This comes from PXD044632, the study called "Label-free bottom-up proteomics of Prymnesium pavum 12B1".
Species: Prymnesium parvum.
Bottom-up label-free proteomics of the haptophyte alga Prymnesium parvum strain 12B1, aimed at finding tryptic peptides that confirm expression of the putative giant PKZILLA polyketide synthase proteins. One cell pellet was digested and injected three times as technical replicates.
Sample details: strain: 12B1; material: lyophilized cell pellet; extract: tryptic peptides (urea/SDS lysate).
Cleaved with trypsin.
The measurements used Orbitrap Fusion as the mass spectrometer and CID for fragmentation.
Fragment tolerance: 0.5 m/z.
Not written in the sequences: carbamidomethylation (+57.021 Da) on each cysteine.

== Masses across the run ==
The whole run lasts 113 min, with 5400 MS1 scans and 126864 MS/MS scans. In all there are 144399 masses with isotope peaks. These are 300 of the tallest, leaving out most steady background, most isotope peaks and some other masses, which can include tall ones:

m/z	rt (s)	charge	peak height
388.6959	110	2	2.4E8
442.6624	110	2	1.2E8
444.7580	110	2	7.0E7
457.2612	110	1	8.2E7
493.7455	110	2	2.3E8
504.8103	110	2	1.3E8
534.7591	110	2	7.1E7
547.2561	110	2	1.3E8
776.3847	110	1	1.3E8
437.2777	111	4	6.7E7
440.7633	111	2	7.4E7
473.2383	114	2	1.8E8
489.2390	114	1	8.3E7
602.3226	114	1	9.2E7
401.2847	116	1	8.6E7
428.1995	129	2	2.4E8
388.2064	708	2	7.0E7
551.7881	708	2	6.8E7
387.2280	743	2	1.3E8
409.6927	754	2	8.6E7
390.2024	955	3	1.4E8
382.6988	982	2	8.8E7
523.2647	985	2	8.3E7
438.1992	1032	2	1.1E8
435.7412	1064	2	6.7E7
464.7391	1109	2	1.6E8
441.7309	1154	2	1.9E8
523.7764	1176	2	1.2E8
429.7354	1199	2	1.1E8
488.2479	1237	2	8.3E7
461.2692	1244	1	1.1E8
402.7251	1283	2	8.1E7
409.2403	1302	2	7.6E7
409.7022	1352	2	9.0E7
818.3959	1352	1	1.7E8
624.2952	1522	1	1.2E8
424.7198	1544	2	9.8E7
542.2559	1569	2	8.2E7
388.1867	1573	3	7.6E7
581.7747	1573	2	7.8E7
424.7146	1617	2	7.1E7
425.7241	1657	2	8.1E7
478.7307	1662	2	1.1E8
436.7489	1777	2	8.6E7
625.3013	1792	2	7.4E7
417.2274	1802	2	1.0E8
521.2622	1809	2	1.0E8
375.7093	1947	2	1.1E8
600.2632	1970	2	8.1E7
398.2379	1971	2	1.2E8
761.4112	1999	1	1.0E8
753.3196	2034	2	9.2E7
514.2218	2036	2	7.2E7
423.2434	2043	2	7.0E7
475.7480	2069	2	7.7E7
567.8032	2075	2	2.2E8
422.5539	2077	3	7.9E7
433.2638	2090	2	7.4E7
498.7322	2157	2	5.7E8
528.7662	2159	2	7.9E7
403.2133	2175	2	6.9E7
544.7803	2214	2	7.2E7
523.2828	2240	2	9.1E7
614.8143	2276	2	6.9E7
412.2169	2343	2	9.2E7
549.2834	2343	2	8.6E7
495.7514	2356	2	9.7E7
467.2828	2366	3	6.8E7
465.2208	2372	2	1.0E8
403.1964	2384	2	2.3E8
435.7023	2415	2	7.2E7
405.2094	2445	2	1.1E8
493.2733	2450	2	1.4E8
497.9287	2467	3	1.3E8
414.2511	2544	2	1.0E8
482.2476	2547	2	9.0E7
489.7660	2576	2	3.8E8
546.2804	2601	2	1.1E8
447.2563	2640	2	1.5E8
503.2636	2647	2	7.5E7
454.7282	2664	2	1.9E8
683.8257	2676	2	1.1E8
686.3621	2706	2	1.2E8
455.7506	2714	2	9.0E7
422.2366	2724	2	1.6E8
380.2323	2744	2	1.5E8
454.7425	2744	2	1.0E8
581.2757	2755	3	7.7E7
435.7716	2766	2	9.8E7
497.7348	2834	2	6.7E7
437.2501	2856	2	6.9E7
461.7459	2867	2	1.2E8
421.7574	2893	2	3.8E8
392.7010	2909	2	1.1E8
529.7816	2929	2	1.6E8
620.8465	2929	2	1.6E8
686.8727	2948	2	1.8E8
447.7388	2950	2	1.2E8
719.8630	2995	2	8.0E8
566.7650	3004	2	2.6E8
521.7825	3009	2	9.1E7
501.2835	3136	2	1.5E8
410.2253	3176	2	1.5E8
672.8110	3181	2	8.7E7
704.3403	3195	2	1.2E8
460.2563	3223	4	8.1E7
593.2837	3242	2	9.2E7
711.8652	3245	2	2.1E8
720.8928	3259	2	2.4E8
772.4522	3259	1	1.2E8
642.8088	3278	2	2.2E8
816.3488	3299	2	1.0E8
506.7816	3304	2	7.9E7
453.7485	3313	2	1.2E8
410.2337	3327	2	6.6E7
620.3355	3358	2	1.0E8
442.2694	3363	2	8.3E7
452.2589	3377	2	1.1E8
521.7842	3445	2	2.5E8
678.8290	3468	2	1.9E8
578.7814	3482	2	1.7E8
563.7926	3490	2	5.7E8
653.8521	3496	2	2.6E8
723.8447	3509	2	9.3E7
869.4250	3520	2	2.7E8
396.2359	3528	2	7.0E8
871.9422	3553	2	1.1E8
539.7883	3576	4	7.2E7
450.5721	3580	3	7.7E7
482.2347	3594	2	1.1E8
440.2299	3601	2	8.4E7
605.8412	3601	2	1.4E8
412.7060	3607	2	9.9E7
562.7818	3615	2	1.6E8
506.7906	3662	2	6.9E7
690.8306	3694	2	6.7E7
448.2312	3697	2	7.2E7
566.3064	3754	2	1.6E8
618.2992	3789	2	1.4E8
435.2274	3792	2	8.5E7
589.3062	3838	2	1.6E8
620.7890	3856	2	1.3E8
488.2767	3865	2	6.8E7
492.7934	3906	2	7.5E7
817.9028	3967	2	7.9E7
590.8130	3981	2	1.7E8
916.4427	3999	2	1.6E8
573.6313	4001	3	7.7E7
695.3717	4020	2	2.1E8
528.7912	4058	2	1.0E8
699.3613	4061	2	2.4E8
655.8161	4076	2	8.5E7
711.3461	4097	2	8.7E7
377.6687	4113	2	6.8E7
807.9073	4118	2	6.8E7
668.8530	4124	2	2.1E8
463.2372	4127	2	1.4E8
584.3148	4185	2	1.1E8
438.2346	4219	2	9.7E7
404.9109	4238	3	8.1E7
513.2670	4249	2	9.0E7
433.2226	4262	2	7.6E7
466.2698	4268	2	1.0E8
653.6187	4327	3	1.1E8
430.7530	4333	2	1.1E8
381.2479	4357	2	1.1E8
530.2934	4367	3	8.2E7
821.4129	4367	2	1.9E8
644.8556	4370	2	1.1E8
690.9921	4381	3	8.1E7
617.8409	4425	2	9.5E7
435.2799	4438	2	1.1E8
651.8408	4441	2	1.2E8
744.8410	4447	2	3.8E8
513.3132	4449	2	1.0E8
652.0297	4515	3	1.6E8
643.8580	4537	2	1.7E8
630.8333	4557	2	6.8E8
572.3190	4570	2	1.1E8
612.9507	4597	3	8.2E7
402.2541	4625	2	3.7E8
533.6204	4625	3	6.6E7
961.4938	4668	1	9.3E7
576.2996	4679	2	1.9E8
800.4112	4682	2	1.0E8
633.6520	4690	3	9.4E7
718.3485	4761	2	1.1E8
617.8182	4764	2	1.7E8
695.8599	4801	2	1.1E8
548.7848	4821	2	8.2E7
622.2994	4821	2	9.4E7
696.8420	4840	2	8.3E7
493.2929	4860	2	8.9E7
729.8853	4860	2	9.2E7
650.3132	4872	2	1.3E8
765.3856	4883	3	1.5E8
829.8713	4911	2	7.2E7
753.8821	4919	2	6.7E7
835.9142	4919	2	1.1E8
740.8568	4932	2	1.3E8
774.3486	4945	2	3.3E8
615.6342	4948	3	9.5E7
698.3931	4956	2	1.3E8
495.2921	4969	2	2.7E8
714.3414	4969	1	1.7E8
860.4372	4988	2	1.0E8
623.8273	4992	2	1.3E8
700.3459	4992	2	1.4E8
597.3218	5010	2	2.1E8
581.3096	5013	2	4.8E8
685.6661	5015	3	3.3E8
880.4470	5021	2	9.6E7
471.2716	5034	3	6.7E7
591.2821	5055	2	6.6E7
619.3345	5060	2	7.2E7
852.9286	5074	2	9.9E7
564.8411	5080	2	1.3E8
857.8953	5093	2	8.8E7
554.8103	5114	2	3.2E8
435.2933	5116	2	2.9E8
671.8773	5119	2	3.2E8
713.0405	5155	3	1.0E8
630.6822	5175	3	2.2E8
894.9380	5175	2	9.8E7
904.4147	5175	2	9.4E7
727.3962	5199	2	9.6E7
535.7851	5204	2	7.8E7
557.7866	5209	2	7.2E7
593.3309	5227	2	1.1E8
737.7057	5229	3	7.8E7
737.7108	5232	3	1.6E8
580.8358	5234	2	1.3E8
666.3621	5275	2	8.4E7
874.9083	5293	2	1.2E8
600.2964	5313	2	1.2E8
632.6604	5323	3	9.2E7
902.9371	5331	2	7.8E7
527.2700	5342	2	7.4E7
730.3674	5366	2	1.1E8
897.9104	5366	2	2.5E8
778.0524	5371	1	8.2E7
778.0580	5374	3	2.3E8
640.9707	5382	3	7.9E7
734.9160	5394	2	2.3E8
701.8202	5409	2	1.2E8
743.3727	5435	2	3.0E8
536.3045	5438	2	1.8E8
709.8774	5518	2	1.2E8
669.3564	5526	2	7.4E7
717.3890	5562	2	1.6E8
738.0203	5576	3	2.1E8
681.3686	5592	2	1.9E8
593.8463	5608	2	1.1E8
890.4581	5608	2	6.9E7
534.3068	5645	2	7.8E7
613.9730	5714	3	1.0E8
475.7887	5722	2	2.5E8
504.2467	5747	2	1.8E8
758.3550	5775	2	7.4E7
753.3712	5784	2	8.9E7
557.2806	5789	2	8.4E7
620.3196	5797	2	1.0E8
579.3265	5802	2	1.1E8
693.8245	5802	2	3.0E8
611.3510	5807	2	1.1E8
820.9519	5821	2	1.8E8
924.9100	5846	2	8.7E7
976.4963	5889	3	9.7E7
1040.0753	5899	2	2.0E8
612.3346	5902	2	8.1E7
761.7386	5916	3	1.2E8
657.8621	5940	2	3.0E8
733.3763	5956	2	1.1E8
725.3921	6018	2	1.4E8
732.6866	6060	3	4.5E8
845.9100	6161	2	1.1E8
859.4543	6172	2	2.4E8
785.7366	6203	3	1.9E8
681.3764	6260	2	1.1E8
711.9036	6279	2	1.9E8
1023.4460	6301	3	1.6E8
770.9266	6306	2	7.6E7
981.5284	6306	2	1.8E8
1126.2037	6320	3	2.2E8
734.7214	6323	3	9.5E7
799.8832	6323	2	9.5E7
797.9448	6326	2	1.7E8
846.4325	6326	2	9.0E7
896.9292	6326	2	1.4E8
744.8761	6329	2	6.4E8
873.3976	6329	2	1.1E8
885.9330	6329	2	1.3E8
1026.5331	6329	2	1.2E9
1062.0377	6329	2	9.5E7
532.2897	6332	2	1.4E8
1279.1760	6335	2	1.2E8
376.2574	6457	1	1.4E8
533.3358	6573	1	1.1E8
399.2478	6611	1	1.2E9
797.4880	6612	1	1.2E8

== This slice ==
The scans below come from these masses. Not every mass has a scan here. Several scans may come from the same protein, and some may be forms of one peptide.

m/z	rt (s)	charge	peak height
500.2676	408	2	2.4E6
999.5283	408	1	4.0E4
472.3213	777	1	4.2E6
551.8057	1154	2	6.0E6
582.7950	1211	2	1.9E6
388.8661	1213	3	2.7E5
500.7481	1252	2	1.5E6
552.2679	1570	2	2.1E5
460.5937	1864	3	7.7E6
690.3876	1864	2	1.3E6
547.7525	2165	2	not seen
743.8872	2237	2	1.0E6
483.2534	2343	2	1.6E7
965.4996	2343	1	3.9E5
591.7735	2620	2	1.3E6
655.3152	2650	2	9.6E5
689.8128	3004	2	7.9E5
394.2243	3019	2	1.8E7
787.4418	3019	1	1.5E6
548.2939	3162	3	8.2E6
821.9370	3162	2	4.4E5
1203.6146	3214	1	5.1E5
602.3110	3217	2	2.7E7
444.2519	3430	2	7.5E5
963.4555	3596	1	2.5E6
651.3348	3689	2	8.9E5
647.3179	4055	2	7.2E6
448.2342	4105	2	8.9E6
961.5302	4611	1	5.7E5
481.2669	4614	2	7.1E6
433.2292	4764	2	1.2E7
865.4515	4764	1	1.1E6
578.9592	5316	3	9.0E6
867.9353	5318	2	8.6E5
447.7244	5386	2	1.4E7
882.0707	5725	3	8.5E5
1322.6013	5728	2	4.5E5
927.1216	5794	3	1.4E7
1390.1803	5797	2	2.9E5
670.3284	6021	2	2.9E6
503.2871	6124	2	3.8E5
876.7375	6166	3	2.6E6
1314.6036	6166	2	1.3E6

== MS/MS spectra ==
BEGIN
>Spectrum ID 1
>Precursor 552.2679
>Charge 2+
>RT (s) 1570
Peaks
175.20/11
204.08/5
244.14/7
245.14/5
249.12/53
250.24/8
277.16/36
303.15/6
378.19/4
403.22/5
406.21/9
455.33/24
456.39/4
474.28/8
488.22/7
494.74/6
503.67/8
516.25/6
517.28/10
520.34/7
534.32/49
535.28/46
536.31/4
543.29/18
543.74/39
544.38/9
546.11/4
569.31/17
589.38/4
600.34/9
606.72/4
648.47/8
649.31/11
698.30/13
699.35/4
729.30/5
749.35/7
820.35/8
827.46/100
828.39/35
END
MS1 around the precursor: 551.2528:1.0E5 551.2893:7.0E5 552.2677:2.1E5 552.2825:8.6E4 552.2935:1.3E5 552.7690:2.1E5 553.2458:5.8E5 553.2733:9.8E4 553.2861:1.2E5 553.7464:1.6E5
Assigned peaks: 244.14 (y2 +PK), 455.33 (y4 +PN), 569.31 (y5 +N), 698.30 (y6 +E), 827.46 (y7 +E), 277.16 (b2 +YI), 406.21 (b3 +E), 649.31 (b5 +EN), 517.28 (b4-H2O), 729.30 (b6-NH3), 249.12 (a2), 378.19 (a3), 543.74 (prec-H2O++), 456.39 (y4 isotope), 699.35 (y6 isotope), 828.39 (y7 isotope)
Top candidate: YIEENPNPK, almost certain
Source protein: Anaphase-promoting complex subunit 4 WD40 domain-containing protein (AB1Y20_016554, A0AB34IA41)

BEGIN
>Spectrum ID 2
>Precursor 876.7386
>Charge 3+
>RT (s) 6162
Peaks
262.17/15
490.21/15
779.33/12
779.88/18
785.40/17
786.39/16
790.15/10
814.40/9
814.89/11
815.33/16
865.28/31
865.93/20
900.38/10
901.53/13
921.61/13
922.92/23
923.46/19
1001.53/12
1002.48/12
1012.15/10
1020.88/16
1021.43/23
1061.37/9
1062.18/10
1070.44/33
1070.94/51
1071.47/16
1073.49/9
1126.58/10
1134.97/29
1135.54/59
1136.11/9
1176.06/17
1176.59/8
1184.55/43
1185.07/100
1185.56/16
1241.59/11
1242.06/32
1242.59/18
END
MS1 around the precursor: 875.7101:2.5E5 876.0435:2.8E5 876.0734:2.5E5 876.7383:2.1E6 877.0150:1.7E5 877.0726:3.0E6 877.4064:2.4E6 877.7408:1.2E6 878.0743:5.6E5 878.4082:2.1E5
Assigned peaks: 262.17 (y2 +NE), 490.21 (y4 +EV), 785.40 (y7 +PVV), 900.38 (y8 +D), 1001.53 (y9 +T), 1185.07 (y22++), 779.33 (b14++), 814.40 (b15++ +A), 865.28 (b16++ +T), 1020.88 (b19++ +DPV), 1070.44 (b20++ +V), 1134.97 (b21++ +E)
Top candidate: EMPVHISNVAFDSEATDPVVEVNE, highly likely
Source protein: KOW domain-containing protein (AB1Y20_008694, A0AB34IRV6)

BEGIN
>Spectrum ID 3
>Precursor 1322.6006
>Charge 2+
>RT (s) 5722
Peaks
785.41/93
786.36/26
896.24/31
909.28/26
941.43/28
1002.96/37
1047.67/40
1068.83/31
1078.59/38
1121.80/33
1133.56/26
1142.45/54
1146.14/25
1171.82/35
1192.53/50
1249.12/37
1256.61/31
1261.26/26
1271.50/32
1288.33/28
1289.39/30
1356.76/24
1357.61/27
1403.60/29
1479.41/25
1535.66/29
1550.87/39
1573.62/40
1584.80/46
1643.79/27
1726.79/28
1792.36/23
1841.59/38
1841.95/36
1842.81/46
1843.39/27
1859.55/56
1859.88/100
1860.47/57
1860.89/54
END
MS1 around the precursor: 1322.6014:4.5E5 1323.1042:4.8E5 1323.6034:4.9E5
Assigned peaks: 785.41 (y7), 1288.33 (y12), 1403.60 (y13 +D), 1550.87 (y14 +F), 1356.76 (b12), 1643.79 (b15 +SEA), 1859.88 (b17 +TD), 1726.79 (b16-H2O), 1249.12 (b23++ or y23-H2O++), 786.36 (y7 isotope)
Top candidate: EM[Oxidation]PVHISNVAFDSEATDPVVEVNE, highly likely
Source protein: KOW domain-containing protein (AB1Y20_008694, A0AB34IRV6)

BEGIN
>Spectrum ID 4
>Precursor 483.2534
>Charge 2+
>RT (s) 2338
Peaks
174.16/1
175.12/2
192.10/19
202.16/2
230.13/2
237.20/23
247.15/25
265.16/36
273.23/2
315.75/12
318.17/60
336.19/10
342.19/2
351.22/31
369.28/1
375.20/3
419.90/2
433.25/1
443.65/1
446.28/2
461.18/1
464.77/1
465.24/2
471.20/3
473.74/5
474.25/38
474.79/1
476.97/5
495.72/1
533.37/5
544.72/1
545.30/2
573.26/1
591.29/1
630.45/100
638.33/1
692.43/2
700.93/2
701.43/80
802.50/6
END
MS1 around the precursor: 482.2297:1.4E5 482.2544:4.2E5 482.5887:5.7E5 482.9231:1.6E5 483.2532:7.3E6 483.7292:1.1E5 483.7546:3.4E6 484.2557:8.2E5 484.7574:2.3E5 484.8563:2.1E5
Assigned peaks: 375.20 (y3 +SIR), 533.37 (y5 +SA), 630.45 (y6 +P), 315.75 (y6++), 701.43 (y7 +A), 351.22 (y7++), 802.50 (y8 +T), 265.16 (b2 +YT), 336.19 (b3 +A), 433.25 (b4 +P), 342.19 (y7-H2O++), 247.15 (b2-H2O), 318.17 (b3-H2O), 237.20 (a2), 474.25 (prec-H2O++)
Top candidate: YTAPSASIR, almost certain
Source protein: Nucleoside-diphosphate kinase (AB1Y20_013853, A0AB34IGK2)

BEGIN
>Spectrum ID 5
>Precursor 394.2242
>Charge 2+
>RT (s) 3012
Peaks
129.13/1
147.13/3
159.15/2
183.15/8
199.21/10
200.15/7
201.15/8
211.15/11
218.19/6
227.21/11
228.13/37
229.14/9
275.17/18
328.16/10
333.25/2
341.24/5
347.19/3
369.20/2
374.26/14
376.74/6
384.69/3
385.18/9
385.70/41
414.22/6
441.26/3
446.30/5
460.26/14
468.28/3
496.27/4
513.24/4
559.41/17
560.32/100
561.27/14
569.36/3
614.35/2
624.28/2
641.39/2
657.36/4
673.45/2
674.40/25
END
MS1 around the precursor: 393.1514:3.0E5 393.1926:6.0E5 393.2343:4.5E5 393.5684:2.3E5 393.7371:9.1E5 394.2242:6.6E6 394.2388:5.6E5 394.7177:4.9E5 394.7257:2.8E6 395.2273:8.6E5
Assigned peaks: 147.13 (y1 +K), 218.19 (y2 +A), 275.17 (y3 +G), 374.26 (y4 +V), 560.32 (y5 +W), 674.40 (y6 +N), 228.13 (b2 +LN), 414.22 (b3 +W), 513.24 (b4 +V), 641.39 (b6 +GA), 129.13 (y1-H2O), 201.15 (y2-NH3), 657.36 (y6-NH3), 211.15 (b2-NH3), 496.27 (b4-NH3), 624.28 (b6-NH3), 385.70 (prec-H2O++), 159.15 (imm. W), 561.27 (y5 isotope)
Top candidate: LNWVGAK, almost certain
Source protein: Nucleoside-diphosphate kinase (AB1Y20_013853, A0AB34IGK2)

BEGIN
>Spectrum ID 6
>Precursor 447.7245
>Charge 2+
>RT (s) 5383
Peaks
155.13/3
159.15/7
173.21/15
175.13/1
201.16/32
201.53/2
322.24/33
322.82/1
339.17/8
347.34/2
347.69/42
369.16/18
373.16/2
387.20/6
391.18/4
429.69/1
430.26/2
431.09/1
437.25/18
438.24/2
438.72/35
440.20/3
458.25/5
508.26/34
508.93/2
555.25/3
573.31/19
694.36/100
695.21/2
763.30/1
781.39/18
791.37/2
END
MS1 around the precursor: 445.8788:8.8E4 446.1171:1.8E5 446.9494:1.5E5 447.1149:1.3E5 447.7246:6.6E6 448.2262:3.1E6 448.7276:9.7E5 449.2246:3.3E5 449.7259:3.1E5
Assigned peaks: 175.13 (y1 +R), 322.24 (y2 +F), 437.25 (y3 +D), 508.26 (y4 +A), 694.36 (y5 +W), 347.69 (y5++), 781.39 (y6 +S), 391.18 (y6++), 201.16 (b2 +LS), 387.20 (b3 +W), 458.25 (b4 +A), 573.31 (b5 +D), 369.16 (b3-H2O), 440.20 (b4-H2O), 555.25 (b5-H2O), 173.21 (a2), 438.72 (prec-H2O++), 159.15 (imm. W), 438.24 (y3 isotope), 695.21 (y5 isotope)
Top candidate: LSWADFR, almost certain
Source protein: Nucleoside-diphosphate kinase (AB1Y20_013853, A0AB34IGK2)

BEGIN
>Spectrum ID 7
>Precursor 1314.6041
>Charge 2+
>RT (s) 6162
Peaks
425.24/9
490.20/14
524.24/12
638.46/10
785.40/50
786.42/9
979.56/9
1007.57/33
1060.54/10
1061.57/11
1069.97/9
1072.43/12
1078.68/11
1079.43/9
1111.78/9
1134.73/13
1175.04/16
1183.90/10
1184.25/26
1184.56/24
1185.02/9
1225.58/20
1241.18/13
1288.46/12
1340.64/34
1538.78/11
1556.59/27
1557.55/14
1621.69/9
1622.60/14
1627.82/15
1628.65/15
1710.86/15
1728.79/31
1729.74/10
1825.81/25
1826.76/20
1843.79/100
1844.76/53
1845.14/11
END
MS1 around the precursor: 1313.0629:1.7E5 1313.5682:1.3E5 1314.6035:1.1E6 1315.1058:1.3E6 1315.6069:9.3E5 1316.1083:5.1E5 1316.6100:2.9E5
The same neutral mass as scan 2, at another charge and at about the same time. The peaks in common include that scan's b20++, b21++, y4 and y7.
Assigned peaks: 490.20 (y4), 785.40 (y7 +PVV), 1072.43 (y10 +ATD), 1288.46 (y12 +SE), 1621.69 (y15 +AFD), 1007.57 (b9), 1078.68 (b10 +A), 1225.58 (b11 +F), 1340.64 (b12 +D), 1556.59 (b14 +SE), 1627.82 (b15 +A), 1728.79 (b16 +T), 1843.79 (b17 +D), 1069.97 (b20++ +PVV), 1134.73 (b21++ +E), 1184.25 (b22++ +V), 1060.54 (b10-H2O), 1061.57 (b10-NH3), 1538.78 (b14-H2O), 1710.86 (b16-H2O), 1825.81 (b17-H2O), 979.56 (a9), 1184.56 (y11-NH3 or y22++), 1241.18 (b23++ or y23-H2O++), 786.42 (y7 isotope), 1557.55 (b14 isotope), 1628.65 (b15 isotope), 1729.74 (b16 isotope), 1844.76 (b17 isotope)
Top candidate: EMPVHISNVAFDSEATDPVVEVNE, almost certain
Source protein: KOW domain-containing protein (AB1Y20_008694, A0AB34IRV6)

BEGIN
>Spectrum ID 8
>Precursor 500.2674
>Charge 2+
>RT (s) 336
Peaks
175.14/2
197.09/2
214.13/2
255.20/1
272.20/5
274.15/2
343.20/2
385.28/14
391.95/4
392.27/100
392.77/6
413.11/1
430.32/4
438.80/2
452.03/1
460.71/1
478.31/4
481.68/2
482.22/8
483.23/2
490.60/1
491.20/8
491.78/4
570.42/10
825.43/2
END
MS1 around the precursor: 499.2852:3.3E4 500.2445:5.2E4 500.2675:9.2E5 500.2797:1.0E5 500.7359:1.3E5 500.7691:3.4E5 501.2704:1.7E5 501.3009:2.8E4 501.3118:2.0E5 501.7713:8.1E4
Assigned peaks: 175.14 (y1 +R), 272.20 (y2 +P), 570.42 (y5 +RAA), 430.32 (b5), 825.43 (b9), 491.20 (prec-H2O++)
Top candidate: SASPSRAAPR, highly likely / TDGRPLNAR, less likely
Different peptides fit this precursor.
Source protein: Uncharacterized protein (AB1Y20_002877, A0AB34JD14)

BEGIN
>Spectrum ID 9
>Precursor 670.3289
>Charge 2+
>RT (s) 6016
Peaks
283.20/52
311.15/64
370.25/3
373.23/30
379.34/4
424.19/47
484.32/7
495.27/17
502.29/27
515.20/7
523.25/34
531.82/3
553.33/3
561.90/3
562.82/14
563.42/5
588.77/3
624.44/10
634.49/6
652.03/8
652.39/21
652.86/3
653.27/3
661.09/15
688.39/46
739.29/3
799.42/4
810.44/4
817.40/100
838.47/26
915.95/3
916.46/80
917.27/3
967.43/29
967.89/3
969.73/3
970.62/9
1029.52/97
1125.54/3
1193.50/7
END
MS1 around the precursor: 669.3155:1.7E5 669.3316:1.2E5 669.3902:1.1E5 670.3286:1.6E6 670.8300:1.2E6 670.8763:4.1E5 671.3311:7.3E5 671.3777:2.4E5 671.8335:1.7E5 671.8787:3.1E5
Assigned peaks: 373.23 (y3 +PEK), 502.29 (y4 +E), 688.39 (y5 +W), 817.40 (y6 +E), 916.46 (y7 +V), 1029.52 (y8 +L), 515.20 (y8++), 588.77 (y9++ +F), 311.15 (b2 +YF), 424.19 (b3 +L), 523.25 (b4 +V), 652.39 (b5 +E), 838.47 (b6 +W), 967.43 (b7 +E), 1193.50 (b9 +PE), 484.32 (y4-H2O), 799.42 (y6-H2O), 283.20 (a2), 495.27 (a4), 624.44 (a5), 810.44 (a6), 661.09 (prec-H2O++), 917.27 (y7 isotope)
Top candidate: YFLVEWEPEK, almost certain
Source protein: Nucleoside-diphosphate kinase (AB1Y20_013853, A0AB34IGK2)

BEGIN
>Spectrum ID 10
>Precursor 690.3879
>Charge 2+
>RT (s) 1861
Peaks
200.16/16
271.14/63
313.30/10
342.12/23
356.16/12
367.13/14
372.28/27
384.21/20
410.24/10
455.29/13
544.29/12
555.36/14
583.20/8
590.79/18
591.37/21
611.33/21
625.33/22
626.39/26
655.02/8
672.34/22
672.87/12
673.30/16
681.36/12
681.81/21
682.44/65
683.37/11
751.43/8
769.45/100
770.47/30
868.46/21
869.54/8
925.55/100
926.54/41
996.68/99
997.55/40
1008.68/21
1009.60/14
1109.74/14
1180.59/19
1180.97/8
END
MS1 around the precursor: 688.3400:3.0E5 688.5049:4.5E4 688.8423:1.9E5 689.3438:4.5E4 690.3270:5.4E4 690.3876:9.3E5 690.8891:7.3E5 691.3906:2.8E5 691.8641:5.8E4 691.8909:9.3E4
Assigned peaks: 372.28 (y4), 625.33 (y6 +PR), 682.44 (y7 +G), 769.45 (y8 +S), 868.46 (y9 +V), 925.55 (y10 +G), 996.68 (y11 +A), 1109.74 (y12 +I), 555.36 (y12++), 1180.59 (y13 +A), 590.79 (y13++), 655.02 (y14++ +Q), 200.16 (b2 +AQ), 271.14 (b3 +A), 384.21 (b4 +I), 455.29 (b5 +A), 611.33 (b7 +GV), 1008.68 (b11), 751.43 (y8-H2O), 367.13 (b4-NH3), 356.16 (a4), 683.37 (y7 isotope), 770.47 (y8 isotope), 869.54 (y9 isotope), 926.54 (y10 isotope), 997.55 (y11 isotope), 1009.60 (b11 isotope)
Top candidate: AQAIAGVSGPRPAGK, almost certain
Source protein: Nucleoside-diphosphate kinase (AB1Y20_013853, A0AB34IGK2)

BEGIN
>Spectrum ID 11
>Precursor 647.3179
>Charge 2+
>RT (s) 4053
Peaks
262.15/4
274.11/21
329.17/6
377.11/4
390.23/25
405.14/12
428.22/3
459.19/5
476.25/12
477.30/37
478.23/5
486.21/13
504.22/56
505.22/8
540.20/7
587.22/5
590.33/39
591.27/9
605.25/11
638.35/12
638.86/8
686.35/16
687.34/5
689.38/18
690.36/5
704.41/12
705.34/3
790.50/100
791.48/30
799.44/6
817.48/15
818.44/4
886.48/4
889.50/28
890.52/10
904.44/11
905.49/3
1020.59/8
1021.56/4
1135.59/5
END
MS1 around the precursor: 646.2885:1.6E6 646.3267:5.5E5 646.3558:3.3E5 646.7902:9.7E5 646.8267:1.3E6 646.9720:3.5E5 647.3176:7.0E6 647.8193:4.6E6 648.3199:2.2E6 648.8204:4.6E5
Assigned peaks: 262.15 (y2 +DK), 390.23 (y4 +GA), 477.30 (y5 +S), 590.33 (y6 +I), 689.38 (y7 +V), 790.50 (y8 +T), 889.50 (y9 +V), 1020.59 (y10 +M), 1135.59 (y11 +D), 274.11 (b3 +TGD), 405.14 (b4 +M), 504.22 (b5 +V), 605.25 (b6 +T), 704.41 (b7 +V), 817.48 (b8 +I), 904.44 (b9 +S), 459.19 (y5-H2O), 486.21 (b5-H2O), 587.22 (b6-H2O), 686.35 (b7-H2O), 799.44 (b8-H2O), 886.48 (b9-H2O), 377.11 (a4), 476.25 (a5), 638.35 (prec-H2O++), 478.23 (y5 isotope), 505.22 (b5 isotope), 591.27 (y6 isotope), 690.36 (y7 isotope), 705.34 (b7 isotope), 791.48 (y8 isotope), 818.44 (b8 isotope), 890.52 (y9 isotope), 905.49 (b9 isotope), 1021.56 (y10 isotope)
Top candidate: TGDMVTVISGADK, almost certain
Source protein: KOW domain-containing protein (AB1Y20_008694, A0AB34IRV6)

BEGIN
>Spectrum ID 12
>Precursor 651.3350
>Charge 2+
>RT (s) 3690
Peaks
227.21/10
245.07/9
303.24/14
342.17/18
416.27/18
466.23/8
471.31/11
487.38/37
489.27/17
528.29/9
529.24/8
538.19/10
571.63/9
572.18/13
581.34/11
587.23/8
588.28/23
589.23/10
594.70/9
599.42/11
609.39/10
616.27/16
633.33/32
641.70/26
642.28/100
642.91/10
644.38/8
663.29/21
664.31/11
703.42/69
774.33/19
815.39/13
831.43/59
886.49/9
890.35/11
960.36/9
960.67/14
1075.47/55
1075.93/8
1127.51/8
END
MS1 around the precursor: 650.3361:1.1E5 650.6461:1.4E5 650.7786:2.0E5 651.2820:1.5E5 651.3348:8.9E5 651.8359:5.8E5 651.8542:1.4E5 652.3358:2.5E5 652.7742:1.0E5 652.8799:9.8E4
Assigned peaks: 303.24 (y2 +QR), 416.27 (y3 +L), 487.38 (y4 +A), 616.27 (y5 +E), 703.42 (y6 +S), 774.33 (y7 +A), 831.43 (y8 +G), 960.36 (y9 +E), 1075.47 (y10 +D), 538.19 (y10++), 227.21 (b2 +LL), 342.17 (b3 +D), 471.31 (b4 +E), 528.29 (b5 +G), 815.39 (b8 +ASE), 886.49 (b9 +A), 1127.51 (b11 +LQ), 581.34 (b6-H2O), 599.42 (b6 or y5-NH3), 642.28 (prec-H2O++)
Top candidate: LLDEGASEALQR, almost certain
Source protein: thiamine phosphate synthase (AB1Y20_010560, A0AB34INX9)

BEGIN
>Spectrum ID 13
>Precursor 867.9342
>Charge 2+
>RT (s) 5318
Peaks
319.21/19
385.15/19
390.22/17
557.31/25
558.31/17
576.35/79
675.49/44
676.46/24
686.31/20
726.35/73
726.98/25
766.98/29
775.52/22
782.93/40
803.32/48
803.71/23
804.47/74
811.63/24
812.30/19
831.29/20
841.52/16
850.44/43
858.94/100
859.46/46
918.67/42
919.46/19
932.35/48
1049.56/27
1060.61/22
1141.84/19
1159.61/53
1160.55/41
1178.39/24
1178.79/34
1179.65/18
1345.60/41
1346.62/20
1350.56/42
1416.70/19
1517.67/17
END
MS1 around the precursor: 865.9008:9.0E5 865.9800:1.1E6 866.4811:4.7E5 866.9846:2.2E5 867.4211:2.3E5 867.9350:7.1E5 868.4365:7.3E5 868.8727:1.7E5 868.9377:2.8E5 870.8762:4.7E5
Assigned peaks: 319.21 (y3 +TAK), 390.22 (y4 +A), 576.35 (y5 +W), 675.49 (y6 +V), 803.32 (y7 +K), 918.67 (y8 +D), 1049.56 (y9 +M), 1178.79 (y10 +E), 1350.56 (y12 +GD), 726.35 (y13++ +T), 782.93 (y14++ +I), 811.63 (y15++ +G), 385.15 (b4), 557.31 (b6 +GD), 686.31 (b7 +E), 932.35 (b9 +MD), 1060.61 (b10 +K), 1159.61 (b11 +V), 1345.60 (b12 +W), 1416.70 (b13 +A), 1517.67 (b14 +T), 858.94 (prec-H2O++), 676.46 (y6 isotope), 1160.55 (b11 isotope), 1179.65 (y10 isotope), 1346.62 (b12 isotope)
Top candidate: LGITGDEMDKVWATAK, almost certain
Source protein: Nucleoside-diphosphate kinase (AB1Y20_013853, A0AB34IGK2)

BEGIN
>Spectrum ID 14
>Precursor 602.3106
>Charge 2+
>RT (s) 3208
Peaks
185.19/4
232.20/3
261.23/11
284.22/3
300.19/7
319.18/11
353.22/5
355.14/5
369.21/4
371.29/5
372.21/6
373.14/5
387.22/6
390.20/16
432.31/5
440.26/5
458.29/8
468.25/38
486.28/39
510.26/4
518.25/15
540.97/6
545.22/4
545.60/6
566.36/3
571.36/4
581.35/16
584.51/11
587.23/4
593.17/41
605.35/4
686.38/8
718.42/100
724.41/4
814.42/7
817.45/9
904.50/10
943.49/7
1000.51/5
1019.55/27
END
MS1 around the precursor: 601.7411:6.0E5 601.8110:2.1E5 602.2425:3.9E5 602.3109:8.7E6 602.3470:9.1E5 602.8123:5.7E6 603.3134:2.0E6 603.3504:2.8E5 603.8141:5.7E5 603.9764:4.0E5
Assigned peaks: 261.23 (y3 +GGK), 390.20 (y4 +E), 518.25 (y5 +Q), 605.35 (y6 +S), 718.42 (y7 +L), 817.45 (y8 +V), 904.50 (y9 +S), 1019.55 (y10 +D), 510.26 (y10++), 185.19 (b2 +AI), 300.19 (b3 +D), 387.22 (b4 +S), 486.28 (b5 +V), 686.38 (b7 +LS), 814.42 (b8 +Q), 943.49 (b9 +E), 1000.51 (b10 +G), 372.21 (y4-H2O), 587.23 (y6-H2O), 369.21 (b4-H2O), 468.25 (b5-H2O), 581.35 (b6-H2O), 458.29 (a5), 571.36 (a6), 593.17 (prec-H2O++)
Top candidate: AIDSVLSQEGGK, almost certain
Source protein: Nucleoside-diphosphate kinase (AB1Y20_013853, A0AB34IGK2)

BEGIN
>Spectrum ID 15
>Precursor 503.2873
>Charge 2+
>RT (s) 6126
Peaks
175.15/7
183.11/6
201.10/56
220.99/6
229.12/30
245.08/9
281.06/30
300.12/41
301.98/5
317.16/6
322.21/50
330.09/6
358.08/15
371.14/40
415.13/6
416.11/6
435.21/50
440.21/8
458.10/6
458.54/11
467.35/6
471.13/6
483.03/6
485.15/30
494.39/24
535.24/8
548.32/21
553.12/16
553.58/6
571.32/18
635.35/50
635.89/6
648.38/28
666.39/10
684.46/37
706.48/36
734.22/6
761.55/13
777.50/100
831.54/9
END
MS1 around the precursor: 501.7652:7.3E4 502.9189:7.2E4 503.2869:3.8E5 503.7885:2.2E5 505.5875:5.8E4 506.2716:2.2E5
Assigned peaks: 175.15 (y1 +R), 322.21 (y2 +F), 435.21 (y3 +L), 548.32 (y4 +I), 635.35 (y5 +S), 706.48 (y6 +A), 777.50 (y7 +A), 229.12 (b2 +DL), 300.12 (b3 +A), 371.14 (b4 +A), 458.10 (b5 +S), 571.32 (b6 +I), 684.46 (b7 +L), 831.54 (b8 +F), 440.21 (b5-H2O), 666.39 (b7-H2O), 201.10 (a2), 494.39 (prec-H2O++)
Top candidate: DLAASILFR, almost certain
Source protein: diacylglycerol O-acyltransferase (AB1Y20_010159, A0AB34K756)

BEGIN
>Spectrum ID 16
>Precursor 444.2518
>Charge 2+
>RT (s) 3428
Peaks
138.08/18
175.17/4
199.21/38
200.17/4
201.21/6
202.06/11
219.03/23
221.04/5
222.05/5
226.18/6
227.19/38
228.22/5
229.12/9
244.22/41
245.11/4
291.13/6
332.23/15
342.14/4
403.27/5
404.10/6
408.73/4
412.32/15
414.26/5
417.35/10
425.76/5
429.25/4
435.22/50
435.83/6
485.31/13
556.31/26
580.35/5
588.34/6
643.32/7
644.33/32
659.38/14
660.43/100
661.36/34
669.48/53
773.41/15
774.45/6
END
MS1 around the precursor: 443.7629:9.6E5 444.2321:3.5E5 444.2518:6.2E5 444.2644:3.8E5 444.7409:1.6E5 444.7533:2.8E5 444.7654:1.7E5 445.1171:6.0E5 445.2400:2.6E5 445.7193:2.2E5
Assigned peaks: 244.22 (y2 +PK), 414.26 (y4 +GI), 485.31 (y5 +A), 556.31 (y6 +A), 669.48 (y7 +L), 408.73 (y8++ +M[Oxidation]), 219.03 (b2 +AM[Oxidation]), 332.23 (b3 +L), 403.27 (b4 +A), 644.33 (b7 +AGI), 226.18 (y2-H2O), 227.19 (y2-NH3), 201.21 (b2-H2O), 435.22 (prec-H2O++)
Top candidate: AM[Oxidation]LAAGIPK, almost certain
Source protein: Nucleoside-diphosphate kinase (AB1Y20_013853, A0AB34IGK2)

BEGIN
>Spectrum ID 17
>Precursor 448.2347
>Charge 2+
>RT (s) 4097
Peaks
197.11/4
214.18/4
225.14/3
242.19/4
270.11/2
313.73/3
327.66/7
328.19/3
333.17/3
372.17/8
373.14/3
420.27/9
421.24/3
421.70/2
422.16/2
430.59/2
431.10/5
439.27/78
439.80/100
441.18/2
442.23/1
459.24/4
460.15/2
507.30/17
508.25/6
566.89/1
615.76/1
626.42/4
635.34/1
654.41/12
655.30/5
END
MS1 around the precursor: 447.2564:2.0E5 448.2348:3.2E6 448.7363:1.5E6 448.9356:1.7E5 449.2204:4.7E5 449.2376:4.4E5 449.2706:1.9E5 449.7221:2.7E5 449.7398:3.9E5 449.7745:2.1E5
Assigned peaks: 333.17 (y2 +WK), 420.27 (y3 +S), 507.30 (y4 +S), 654.41 (y5 +F), 327.66 (y5++), 242.19 (b2 +QI), 225.14 (b2-NH3), 372.17 (b3-NH3), 459.24 (b4-NH3), 214.18 (a2), 439.27 (prec-H2O++), 421.24 (y3 isotope), 460.15 (b4-NH3 isotope), 508.25 (y4 isotope), 655.30 (y5 isotope)
Top candidate: QIFSSWK, almost certain
Source protein: Nucleoside-diphosphate kinase (AB1Y20_013853, A0AB34IGK2)

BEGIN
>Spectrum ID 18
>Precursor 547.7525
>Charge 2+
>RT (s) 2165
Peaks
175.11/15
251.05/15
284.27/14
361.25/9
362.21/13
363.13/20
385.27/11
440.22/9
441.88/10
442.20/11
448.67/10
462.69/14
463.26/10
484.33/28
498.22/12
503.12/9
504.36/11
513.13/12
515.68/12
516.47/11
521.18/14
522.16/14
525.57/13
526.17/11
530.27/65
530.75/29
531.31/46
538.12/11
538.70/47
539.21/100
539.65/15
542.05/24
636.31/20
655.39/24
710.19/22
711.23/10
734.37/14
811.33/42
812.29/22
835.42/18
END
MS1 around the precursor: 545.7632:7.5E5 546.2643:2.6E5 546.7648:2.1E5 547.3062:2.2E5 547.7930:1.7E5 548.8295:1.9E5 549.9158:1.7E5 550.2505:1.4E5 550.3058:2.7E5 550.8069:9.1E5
Relative to scan 13, this peptide measures about 640.36 Da lighter. Shared peaks include scan 13's b4. Shifted by that mass, divided by the ion's charge: that scan's y10 to 538.12 (y4 here), y12 to 710.19 (y6 here), y14++ to 462.69 (y8++ here).
Assigned peaks: 538.12 (y4), 710.19 (y6 +GD), 811.33 (y7 +T), 462.69 (y8++ +I), 284.27 (b3 +LGI), 385.27 (b4 +T), 442.20 (b5 +G), 521.18 (y4-NH3), 539.21 (prec-H2O++), 711.23 (y6 isotope), 812.29 (y7 isotope)
Top candidate: LGITGDEM[Oxidation]DK, almost certain
Source protein: Nucleoside-diphosphate kinase (AB1Y20_013853, A0AB34IGK2)

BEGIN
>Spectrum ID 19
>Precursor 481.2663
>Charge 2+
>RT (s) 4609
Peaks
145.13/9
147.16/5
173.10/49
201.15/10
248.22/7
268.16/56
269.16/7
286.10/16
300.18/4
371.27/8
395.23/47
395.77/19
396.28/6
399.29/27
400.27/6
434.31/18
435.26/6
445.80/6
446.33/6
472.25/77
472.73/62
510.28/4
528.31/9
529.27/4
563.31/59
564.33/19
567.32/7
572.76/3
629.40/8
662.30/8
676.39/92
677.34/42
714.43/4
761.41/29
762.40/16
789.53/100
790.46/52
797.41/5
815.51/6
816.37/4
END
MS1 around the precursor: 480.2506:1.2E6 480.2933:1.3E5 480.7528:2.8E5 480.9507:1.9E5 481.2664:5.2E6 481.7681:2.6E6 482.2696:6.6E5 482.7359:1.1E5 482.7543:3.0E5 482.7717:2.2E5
Assigned peaks: 147.16 (y1 +K), 248.22 (y2 +T), 434.31 (y3 +W), 563.31 (y4 +E), 676.39 (y5 +L), 789.53 (y6 +I), 395.23 (y6++), 445.80 (y7++ +T), 173.10 (b2 +AT), 286.10 (b3 +I), 399.29 (b4 +L), 528.31 (b5 +E), 714.43 (b6 +W), 815.51 (b7 +T), 268.16 (b3-H2O), 510.28 (b5-H2O), 797.41 (b7-H2O), 145.13 (a2), 371.27 (a4), 472.25 (prec-H2O++), 400.27 (b4 isotope), 435.26 (y3 isotope), 529.27 (b5 isotope), 564.33 (y4 isotope), 677.34 (y5 isotope), 790.46 (y6 isotope)
Top candidate: ATILEWTK, almost certain
Source protein: Nucleoside-diphosphate kinase (AB1Y20_013853, A0AB34IGK2)

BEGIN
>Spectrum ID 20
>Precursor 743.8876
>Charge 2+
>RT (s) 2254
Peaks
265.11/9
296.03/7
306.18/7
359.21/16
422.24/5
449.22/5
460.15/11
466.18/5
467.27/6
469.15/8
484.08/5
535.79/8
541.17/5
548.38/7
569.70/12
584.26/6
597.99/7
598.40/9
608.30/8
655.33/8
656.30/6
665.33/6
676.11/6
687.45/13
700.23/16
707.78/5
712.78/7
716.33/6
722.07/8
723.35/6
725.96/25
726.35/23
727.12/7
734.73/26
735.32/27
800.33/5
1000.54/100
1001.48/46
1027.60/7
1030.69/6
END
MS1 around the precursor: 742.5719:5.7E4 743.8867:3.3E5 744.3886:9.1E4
Assigned peaks: 460.15 (y4), 687.45 (y6 +LN), 1000.54 (y9 +PSE), 608.30 (y11++ +SK), 359.21 (b4), 584.26 (b6 +KP), 800.33 (b8 +SE), 1027.60 (b10 +LN), 734.73 (prec-H2O++), 1001.48 (y9 isotope)
Top candidate: ASLSKPSELNPSEK, almost certain
Source protein: Nucleoside-diphosphate kinase (AB1Y20_013853, A0AB34IGK2)

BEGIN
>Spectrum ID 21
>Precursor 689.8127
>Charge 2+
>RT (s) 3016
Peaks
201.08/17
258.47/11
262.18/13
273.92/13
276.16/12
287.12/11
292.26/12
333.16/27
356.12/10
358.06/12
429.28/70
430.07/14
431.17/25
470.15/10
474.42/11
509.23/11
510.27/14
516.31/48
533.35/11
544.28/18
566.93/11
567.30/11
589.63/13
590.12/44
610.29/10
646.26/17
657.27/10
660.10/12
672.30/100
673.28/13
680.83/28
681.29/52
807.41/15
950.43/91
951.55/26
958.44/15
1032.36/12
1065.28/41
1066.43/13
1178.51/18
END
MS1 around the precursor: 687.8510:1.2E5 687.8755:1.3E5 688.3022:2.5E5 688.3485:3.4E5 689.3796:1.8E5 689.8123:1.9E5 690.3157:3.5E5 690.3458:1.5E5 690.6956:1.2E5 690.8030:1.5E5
Assigned peaks: 509.23 (y4), 610.29 (y5 +T), 950.43 (y8 +PDQ), 1065.28 (y9 +D), 533.35 (y9++), 1178.51 (y10 +L), 590.12 (y10++), 646.26 (y11++ +I), 201.08 (b2 +SI), 429.28 (b4 +LD), 681.29 (prec-H2O++), 951.55 (y8 isotope), 1066.43 (y9 isotope)
Top candidate: SILDPDQTSSCR, almost certain
Source protein: Anaphase-promoting complex subunit 4 WD40 domain-containing protein (AB1Y20_016554, A0AB34IA41)

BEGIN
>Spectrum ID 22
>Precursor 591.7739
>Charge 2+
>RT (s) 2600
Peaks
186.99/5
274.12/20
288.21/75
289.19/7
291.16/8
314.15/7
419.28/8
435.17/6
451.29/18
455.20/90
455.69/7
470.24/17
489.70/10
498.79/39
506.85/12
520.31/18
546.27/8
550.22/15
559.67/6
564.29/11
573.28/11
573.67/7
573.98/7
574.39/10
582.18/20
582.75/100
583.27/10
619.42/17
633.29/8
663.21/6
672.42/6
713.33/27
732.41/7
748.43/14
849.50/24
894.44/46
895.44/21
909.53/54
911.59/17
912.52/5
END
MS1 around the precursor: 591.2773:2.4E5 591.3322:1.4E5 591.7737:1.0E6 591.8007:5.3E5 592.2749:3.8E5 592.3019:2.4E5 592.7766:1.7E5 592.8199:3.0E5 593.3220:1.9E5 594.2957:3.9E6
Assigned peaks: 451.29 (y3 +EM[Oxidation]R), 550.22 (y4 +V), 713.33 (y5 +Y), 909.53 (y7 +PV), 455.20 (y7++), 498.79 (y8++ +S), 186.99 (b2 +DA), 274.12 (b3 +S), 470.24 (b5 +PV), 633.29 (b6 +Y), 732.41 (b7 +V), 489.70 (y8-H2O++), 582.75 (prec-H2O++)
Top candidate: DASPVYVEM[Oxidation]R, almost certain
Source protein: Nucleoside-diphosphate kinase (AB1Y20_013853, A0AB34IGK2)

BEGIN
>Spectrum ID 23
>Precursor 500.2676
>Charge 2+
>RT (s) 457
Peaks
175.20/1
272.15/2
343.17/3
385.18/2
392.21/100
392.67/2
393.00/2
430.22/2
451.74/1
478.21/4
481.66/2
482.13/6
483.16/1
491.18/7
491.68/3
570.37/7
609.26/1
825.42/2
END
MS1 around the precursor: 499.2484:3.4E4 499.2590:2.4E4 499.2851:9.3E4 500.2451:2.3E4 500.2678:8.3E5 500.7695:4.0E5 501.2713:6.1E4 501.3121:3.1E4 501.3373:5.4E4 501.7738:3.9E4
Same precursor as scan 8, but 2 min later. Shared peaks include that scan's b5, b9, y1, y2 and y5.
Assigned peaks: 175.20 (y1 +R), 272.15 (y2 +P), 570.37 (y5 +RAA), 430.22 (b5), 825.42 (b9), 491.18 (prec-H2O++)
Top candidate: SASPSRAAPR, highly likely
Source protein: Uncharacterized protein (AB1Y20_002877, A0AB34JD14)

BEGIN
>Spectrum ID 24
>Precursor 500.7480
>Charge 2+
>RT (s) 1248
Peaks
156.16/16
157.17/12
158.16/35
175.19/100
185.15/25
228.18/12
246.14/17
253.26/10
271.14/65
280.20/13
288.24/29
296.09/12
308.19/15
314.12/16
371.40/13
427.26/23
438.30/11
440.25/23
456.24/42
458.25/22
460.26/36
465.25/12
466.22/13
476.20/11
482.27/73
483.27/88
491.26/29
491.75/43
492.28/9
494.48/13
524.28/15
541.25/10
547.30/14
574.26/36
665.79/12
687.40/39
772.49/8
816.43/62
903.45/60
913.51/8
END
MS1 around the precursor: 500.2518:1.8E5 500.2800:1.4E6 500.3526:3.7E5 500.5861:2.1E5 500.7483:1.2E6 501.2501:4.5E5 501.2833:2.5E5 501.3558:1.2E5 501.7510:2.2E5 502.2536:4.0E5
Against scan 20, this peptide measures about 486.28 Da lighter. Shared peaks include that scan's y4 and y6. Moved by the same mass: that scan's b8 to 314.12 (b3 here), b10 to 541.25 (b5 here).
Assigned peaks: 460.26 (y4), 574.26 (y5 +N), 687.40 (y6 +L), 816.43 (y7 +E), 903.45 (y8 +S), 185.15 (b2 +PS), 314.12 (b3 +E), 427.26 (b4 +L), 541.25 (b5 +N), 296.09 (b3-H2O), 524.28 (b5-NH3), 491.75 (prec-H2O++)
Top candidate: PSELNPSEK, almost certain
Source protein: Nucleoside-diphosphate kinase (AB1Y20_013853, A0AB34IGK2)

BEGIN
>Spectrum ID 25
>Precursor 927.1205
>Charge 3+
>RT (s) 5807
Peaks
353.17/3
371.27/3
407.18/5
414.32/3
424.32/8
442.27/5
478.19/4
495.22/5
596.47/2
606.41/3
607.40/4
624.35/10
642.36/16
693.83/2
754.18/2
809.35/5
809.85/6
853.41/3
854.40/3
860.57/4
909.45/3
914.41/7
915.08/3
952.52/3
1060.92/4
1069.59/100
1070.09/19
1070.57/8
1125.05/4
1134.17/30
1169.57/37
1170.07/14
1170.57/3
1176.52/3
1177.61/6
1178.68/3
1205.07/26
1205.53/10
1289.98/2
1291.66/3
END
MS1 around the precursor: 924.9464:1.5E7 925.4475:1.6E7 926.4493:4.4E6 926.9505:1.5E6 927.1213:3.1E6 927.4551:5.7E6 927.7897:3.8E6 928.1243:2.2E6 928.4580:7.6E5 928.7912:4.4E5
Assigned peaks: 1177.61 (y11), 1069.59 (y21++), 1134.17 (y22++ +E), 1169.57 (y23++ +A), 1205.07 (y24++ +A), 371.27 (b4), 442.27 (b5 +A), 642.36 (b7 +AE), 853.41 (b9 +PN), 952.52 (b10 +V), 353.17 (b4-H2O), 424.32 (b5-H2O), 495.22 (b6-H2O), 624.35 (b7-H2O), 414.32 (a5), 1178.68 (y11 isotope)
Top candidate: SLGLAAEPNVGDNGVHASASPFEALAER, highly likely
Source protein: Nucleoside-diphosphate kinase (AB1Y20_013853, A0AB34IGK2)

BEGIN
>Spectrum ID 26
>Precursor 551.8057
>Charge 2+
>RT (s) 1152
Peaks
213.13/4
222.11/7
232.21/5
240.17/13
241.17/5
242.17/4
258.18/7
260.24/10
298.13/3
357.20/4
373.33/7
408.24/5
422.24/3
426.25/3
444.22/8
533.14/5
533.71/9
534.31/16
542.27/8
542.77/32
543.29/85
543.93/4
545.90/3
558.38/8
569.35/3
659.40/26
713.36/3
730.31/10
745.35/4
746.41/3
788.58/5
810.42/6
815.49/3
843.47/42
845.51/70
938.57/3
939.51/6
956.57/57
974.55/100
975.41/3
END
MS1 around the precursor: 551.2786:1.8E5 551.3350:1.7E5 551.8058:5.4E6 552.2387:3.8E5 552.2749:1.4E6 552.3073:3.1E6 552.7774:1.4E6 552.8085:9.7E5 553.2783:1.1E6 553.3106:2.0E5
Assigned peaks: 260.24 (y2 +LK), 373.33 (y3 +I), 558.38 (y5 +GQ), 659.40 (y6 +T), 788.58 (y7 +E), 845.51 (y8 +G), 974.55 (y9 +E), 258.18 (b2 +KE), 444.22 (b4 +GE), 730.31 (b7 +TGQ), 843.47 (b8 +I), 956.57 (b9 +L), 240.17 (b2-H2O), 298.13 (b3-NH3), 426.25 (b4-H2O), 713.36 (b7-NH3), 938.57 (b9-H2O), 939.51 (b9-NH3), 815.49 (a8), 543.29 (prec-H2O++), 975.41 (y9 isotope)
Top candidate: KEGETGQILK, almost certain
Source protein: KOW domain-containing protein (AB1Y20_008694, A0AB34IRV6)

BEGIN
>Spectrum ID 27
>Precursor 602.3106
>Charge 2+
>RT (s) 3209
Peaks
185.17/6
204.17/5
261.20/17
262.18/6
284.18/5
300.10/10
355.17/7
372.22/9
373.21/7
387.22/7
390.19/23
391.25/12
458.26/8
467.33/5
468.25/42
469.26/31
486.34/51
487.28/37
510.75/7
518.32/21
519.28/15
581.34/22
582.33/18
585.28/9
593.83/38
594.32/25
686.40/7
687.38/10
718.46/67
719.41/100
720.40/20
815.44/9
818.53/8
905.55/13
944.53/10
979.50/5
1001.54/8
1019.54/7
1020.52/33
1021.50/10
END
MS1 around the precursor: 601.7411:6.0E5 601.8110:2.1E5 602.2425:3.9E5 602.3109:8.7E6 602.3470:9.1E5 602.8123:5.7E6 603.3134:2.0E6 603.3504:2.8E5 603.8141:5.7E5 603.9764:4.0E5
Same precursor as scan 14 and at about the same time. Recurring here: scan 14's b4, b5, b7, y3, y4, y5, y7 and y10.
Assigned peaks: 204.17 (y2 +GK), 261.20 (y3 +G), 390.19 (y4 +E), 518.32 (y5 +Q), 718.46 (y7 +LS), 1019.54 (y10 +DSV), 185.17 (b2 +AI), 300.10 (b3 +D), 387.22 (b4 +S), 486.34 (b5 +V), 686.40 (b7 +LS), 372.22 (y4-H2O), 1001.54 (y10-H2O), 468.25 (b5-H2O), 581.34 (b6-H2O), 458.26 (a5)
Top candidate: AIDSVLSQEGGK, almost certain
Source protein: Nucleoside-diphosphate kinase (AB1Y20_013853, A0AB34IGK2)

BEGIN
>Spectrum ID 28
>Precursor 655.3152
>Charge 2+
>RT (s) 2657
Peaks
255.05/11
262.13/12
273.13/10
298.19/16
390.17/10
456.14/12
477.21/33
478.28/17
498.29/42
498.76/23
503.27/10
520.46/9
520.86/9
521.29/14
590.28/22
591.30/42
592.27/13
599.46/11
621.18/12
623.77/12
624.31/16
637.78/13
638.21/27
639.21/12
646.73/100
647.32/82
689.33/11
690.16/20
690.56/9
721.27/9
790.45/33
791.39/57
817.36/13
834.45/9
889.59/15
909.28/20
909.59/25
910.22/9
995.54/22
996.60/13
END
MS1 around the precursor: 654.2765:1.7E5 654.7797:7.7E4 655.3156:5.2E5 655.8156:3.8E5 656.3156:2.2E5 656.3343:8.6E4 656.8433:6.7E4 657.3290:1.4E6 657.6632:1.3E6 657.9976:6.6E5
Against scan 11, this peptide measures about 15.99 Da heavier. Shared peaks include that scan's y2, y4, y5, y6, y7, y8 and y9. Moved by the same mass: scan 11's b6 to 621.18.
Assigned peaks: 262.13 (y2 +DK), 390.17 (y4 +GA), 477.21 (y5 +S), 590.28 (y6 +I), 689.33 (y7 +V), 790.45 (y8 +T), 889.59 (y9 +V), 621.18 (b6), 646.73 (prec-H2O++)
Top candidate: TGDM[Oxidation]VTVISGADK, almost certain
Source protein: KOW domain-containing protein (AB1Y20_008694, A0AB34IRV6)

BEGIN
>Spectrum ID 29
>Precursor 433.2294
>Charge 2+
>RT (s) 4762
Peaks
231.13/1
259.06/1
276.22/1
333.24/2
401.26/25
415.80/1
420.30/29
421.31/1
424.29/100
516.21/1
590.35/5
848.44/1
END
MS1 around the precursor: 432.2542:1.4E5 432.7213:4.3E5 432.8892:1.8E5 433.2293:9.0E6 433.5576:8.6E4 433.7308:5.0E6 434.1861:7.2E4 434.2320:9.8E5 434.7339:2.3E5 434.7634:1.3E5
Assigned peaks: 420.30 (y3 +SWK), 590.35 (y5 +GI), 276.22 (b2 +QF), 424.29 (prec-H2O++), 421.31 (y3 isotope)
Top candidate: QFGISWK, almost certain
Source protein: Nucleoside-diphosphate kinase (AB1Y20_013853, A0AB34IGK2)

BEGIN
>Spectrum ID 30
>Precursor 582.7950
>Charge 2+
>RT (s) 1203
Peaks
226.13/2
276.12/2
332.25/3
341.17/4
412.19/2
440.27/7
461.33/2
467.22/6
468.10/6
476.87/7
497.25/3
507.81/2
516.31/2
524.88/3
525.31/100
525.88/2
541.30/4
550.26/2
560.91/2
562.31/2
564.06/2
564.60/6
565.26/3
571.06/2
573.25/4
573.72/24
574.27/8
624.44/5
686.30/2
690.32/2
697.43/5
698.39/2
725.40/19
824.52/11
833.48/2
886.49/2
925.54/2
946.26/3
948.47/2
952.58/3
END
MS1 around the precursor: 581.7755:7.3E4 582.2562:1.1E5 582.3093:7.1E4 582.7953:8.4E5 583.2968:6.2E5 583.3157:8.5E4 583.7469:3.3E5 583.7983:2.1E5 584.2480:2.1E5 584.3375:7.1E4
Assigned peaks: 332.25 (y3 +GKK), 461.33 (y4 +E), 624.44 (y5 +Y), 725.40 (y6 +T), 824.52 (y7 +V), 952.58 (y8 +Q), 476.87 (y8++), 525.31 (y9++ +P), 341.17 (b3 +DPQ), 440.27 (b4 +V), 541.30 (b5 +T), 833.48 (b7 +YE), 573.72 (prec-H2O++)
Top candidate: DPQVTYEGKK, almost certain
Source protein: Nucleoside-diphosphate kinase (AB1Y20_013853, A0AB34IGK2)

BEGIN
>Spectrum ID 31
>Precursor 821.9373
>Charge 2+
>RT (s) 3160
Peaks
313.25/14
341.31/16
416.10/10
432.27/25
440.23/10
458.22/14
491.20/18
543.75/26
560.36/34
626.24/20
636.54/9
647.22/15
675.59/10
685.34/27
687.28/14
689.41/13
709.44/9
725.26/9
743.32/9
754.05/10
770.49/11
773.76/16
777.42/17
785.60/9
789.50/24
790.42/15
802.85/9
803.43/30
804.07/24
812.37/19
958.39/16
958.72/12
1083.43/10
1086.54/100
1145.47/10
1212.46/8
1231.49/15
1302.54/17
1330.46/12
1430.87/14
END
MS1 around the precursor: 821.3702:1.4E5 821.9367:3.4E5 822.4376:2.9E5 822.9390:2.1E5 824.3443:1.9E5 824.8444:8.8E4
Assigned peaks: 416.10 (y3 +LRK), 560.36 (y5 +GS), 675.59 (y6 +D), 1086.54 (y11), 543.75 (y11++), 1302.54 (y13 +TD), 687.28 (y14++ +A), 1430.87 (y15 +G), 341.31 (b4), 725.26 (b8), 1083.43 (b12), 636.54 (b7-H2O), 313.25 (a4), 626.24 (a7)
Top candidate: VLGATDPATAADGSLRK, almost certain
Source protein: Nucleoside-diphosphate kinase (AB1Y20_013853, A0AB34IGK2)

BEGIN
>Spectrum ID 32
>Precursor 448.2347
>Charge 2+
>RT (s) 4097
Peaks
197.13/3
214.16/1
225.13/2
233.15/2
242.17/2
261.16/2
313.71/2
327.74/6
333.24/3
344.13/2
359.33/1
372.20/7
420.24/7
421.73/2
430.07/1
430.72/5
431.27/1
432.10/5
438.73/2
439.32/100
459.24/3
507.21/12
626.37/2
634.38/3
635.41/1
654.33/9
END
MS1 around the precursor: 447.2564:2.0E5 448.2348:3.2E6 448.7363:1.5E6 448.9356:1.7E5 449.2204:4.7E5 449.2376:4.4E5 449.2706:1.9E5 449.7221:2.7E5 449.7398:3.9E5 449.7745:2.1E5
Same precursor as scan 17 and at about the same time. Shared peaks include scan 17's b2, y2, y3, y4, y5 and y5++.
Assigned peaks: 333.24 (y2 +WK), 420.24 (y3 +S), 507.21 (y4 +S), 654.33 (y5 +F), 327.74 (y5++), 242.17 (b2 +QI), 225.13 (b2-NH3), 372.20 (b3-NH3), 459.24 (b4-NH3), 439.32 (prec-H2O++)
Top candidate: QIFSSWK, almost certain
Source protein: Nucleoside-diphosphate kinase (AB1Y20_013853, A0AB34IGK2)

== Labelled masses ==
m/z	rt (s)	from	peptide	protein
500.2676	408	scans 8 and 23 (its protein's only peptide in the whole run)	SASPSRAAPR	Uncharacterized protein (A0AB34JD14) (rests on one peptide)
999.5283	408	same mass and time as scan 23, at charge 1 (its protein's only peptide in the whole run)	SASPSRAAPR	Uncharacterized protein (A0AB34JD14) (rests on one peptide)
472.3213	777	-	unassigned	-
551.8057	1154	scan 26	KEGETGQILK	KOW domain-containing protein (A0AB34IRV6)
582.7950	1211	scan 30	DPQVTYEGKK	Nucleoside-diphosphate kinase (A0AB34IGK2)
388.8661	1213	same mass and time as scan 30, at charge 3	DPQVTYEGKK	Nucleoside-diphosphate kinase (A0AB34IGK2)
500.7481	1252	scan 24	PSELNPSEK	Nucleoside-diphosphate kinase (A0AB34IGK2)
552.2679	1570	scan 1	YIEENPNPK	Anaphase-promoting complex subunit 4 WD40 domain-containing protein (A0AB34IA41)
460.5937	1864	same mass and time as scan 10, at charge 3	AQAIAGVSGPRPAGK	Nucleoside-diphosphate kinase (A0AB34IGK2)
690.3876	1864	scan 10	AQAIAGVSGPRPAGK	Nucleoside-diphosphate kinase (A0AB34IGK2)
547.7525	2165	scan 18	LGITGDEM[Oxidation]DK	Nucleoside-diphosphate kinase (A0AB34IGK2)
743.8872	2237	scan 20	ASLSKPSELNPSEK	Nucleoside-diphosphate kinase (A0AB34IGK2)
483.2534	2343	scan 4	YTAPSASIR	Nucleoside-diphosphate kinase (A0AB34IGK2)
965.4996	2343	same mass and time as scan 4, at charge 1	YTAPSASIR	Nucleoside-diphosphate kinase (A0AB34IGK2)
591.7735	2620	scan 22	DASPVYVEM[Oxidation]R	Nucleoside-diphosphate kinase (A0AB34IGK2)
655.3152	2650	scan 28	TGDM[Oxidation]VTVISGADK	KOW domain-containing protein (A0AB34IRV6)
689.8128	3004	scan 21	SILDPDQTSSCR	Anaphase-promoting complex subunit 4 WD40 domain-containing protein (A0AB34IA41)
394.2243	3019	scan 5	LNWVGAK	Nucleoside-diphosphate kinase (A0AB34IGK2)
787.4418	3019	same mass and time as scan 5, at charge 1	LNWVGAK	Nucleoside-diphosphate kinase (A0AB34IGK2)
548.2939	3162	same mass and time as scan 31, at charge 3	VLGATDPATAADGSLRK	Nucleoside-diphosphate kinase (A0AB34IGK2)
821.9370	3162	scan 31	VLGATDPATAADGSLRK	Nucleoside-diphosphate kinase (A0AB34IGK2)
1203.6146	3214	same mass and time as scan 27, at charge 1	AIDSVLSQEGGK	Nucleoside-diphosphate kinase (A0AB34IGK2)
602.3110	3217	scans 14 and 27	AIDSVLSQEGGK	Nucleoside-diphosphate kinase (A0AB34IGK2)
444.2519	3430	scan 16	AM[Oxidation]LAAGIPK	Nucleoside-diphosphate kinase (A0AB34IGK2)
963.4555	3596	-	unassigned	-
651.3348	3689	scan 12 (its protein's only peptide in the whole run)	LLDEGASEALQR	thiamine phosphate synthase (A0AB34INX9) (rests on one peptide)
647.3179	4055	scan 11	TGDMVTVISGADK	KOW domain-containing protein (A0AB34IRV6)
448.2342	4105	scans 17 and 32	QIFSSWK	Nucleoside-diphosphate kinase (A0AB34IGK2)
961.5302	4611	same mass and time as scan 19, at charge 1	ATILEWTK	Nucleoside-diphosphate kinase (A0AB34IGK2)
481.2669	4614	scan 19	ATILEWTK	Nucleoside-diphosphate kinase (A0AB34IGK2)
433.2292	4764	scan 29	QFGISWK	Nucleoside-diphosphate kinase (A0AB34IGK2)
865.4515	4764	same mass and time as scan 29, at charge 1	QFGISWK	Nucleoside-diphosphate kinase (A0AB34IGK2)
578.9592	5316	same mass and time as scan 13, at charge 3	LGITGDEMDKVWATAK	Nucleoside-diphosphate kinase (A0AB34IGK2)
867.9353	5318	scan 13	LGITGDEMDKVWATAK	Nucleoside-diphosphate kinase (A0AB34IGK2)
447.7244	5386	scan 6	LSWADFR	Nucleoside-diphosphate kinase (A0AB34IGK2)
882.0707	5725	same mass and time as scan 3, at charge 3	EM[Oxidation]PVHISNVAFDSEATDPVVEVNE	KOW domain-containing protein (A0AB34IRV6)
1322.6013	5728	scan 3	EM[Oxidation]PVHISNVAFDSEATDPVVEVNE	KOW domain-containing protein (A0AB34IRV6)
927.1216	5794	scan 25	SLGLAAEPNVGDNGVHASASPFEALAER	Nucleoside-diphosphate kinase (A0AB34IGK2)
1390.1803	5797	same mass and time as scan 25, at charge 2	SLGLAAEPNVGDNGVHASASPFEALAER	Nucleoside-diphosphate kinase (A0AB34IGK2)
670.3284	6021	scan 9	YFLVEWEPEK	Nucleoside-diphosphate kinase (A0AB34IGK2)
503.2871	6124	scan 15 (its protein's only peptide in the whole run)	DLAASILFR	diacylglycerol O-acyltransferase (A0AB34K756) (rests on one peptide)
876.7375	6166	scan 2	EMPVHISNVAFDSEATDPVVEVNE	KOW domain-containing protein (A0AB34IRV6)
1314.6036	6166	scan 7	EMPVHISNVAFDSEATDPVVEVNE	KOW domain-containing protein (A0AB34IRV6)

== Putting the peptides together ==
- Scans 1 and 21: 2 peptides of Anaphase-promoting complex subunit 4 WD40 domain-containing protein (AB1Y20_016554, A0AB34IA41). These scans cover residues 682-690 and 1146-1157 of its 1204 residues.
- Scans 2, 3, 7, 11, 26 and 28: 3 peptides of KOW domain-containing protein (AB1Y20_008694, A0AB34IRV6). These scans cover residues 40-52, 84-93 and 95-118 of its 118 residues.
- Scans 4, 5, 6, 9, 10, 13, 14, 16, 17, 18, 19, 20, 22, 24, 25, 27, 29, 30, 31 and 32: 18 peptides of Nucleoside-diphosphate kinase (AB1Y20_013853, A0AB34IGK2). These scans cover residues 56-65, 82-107, 110-168, 177-203, 222-236, 295-308, 316-322, 340-355 and 400-411 of its 413 residues.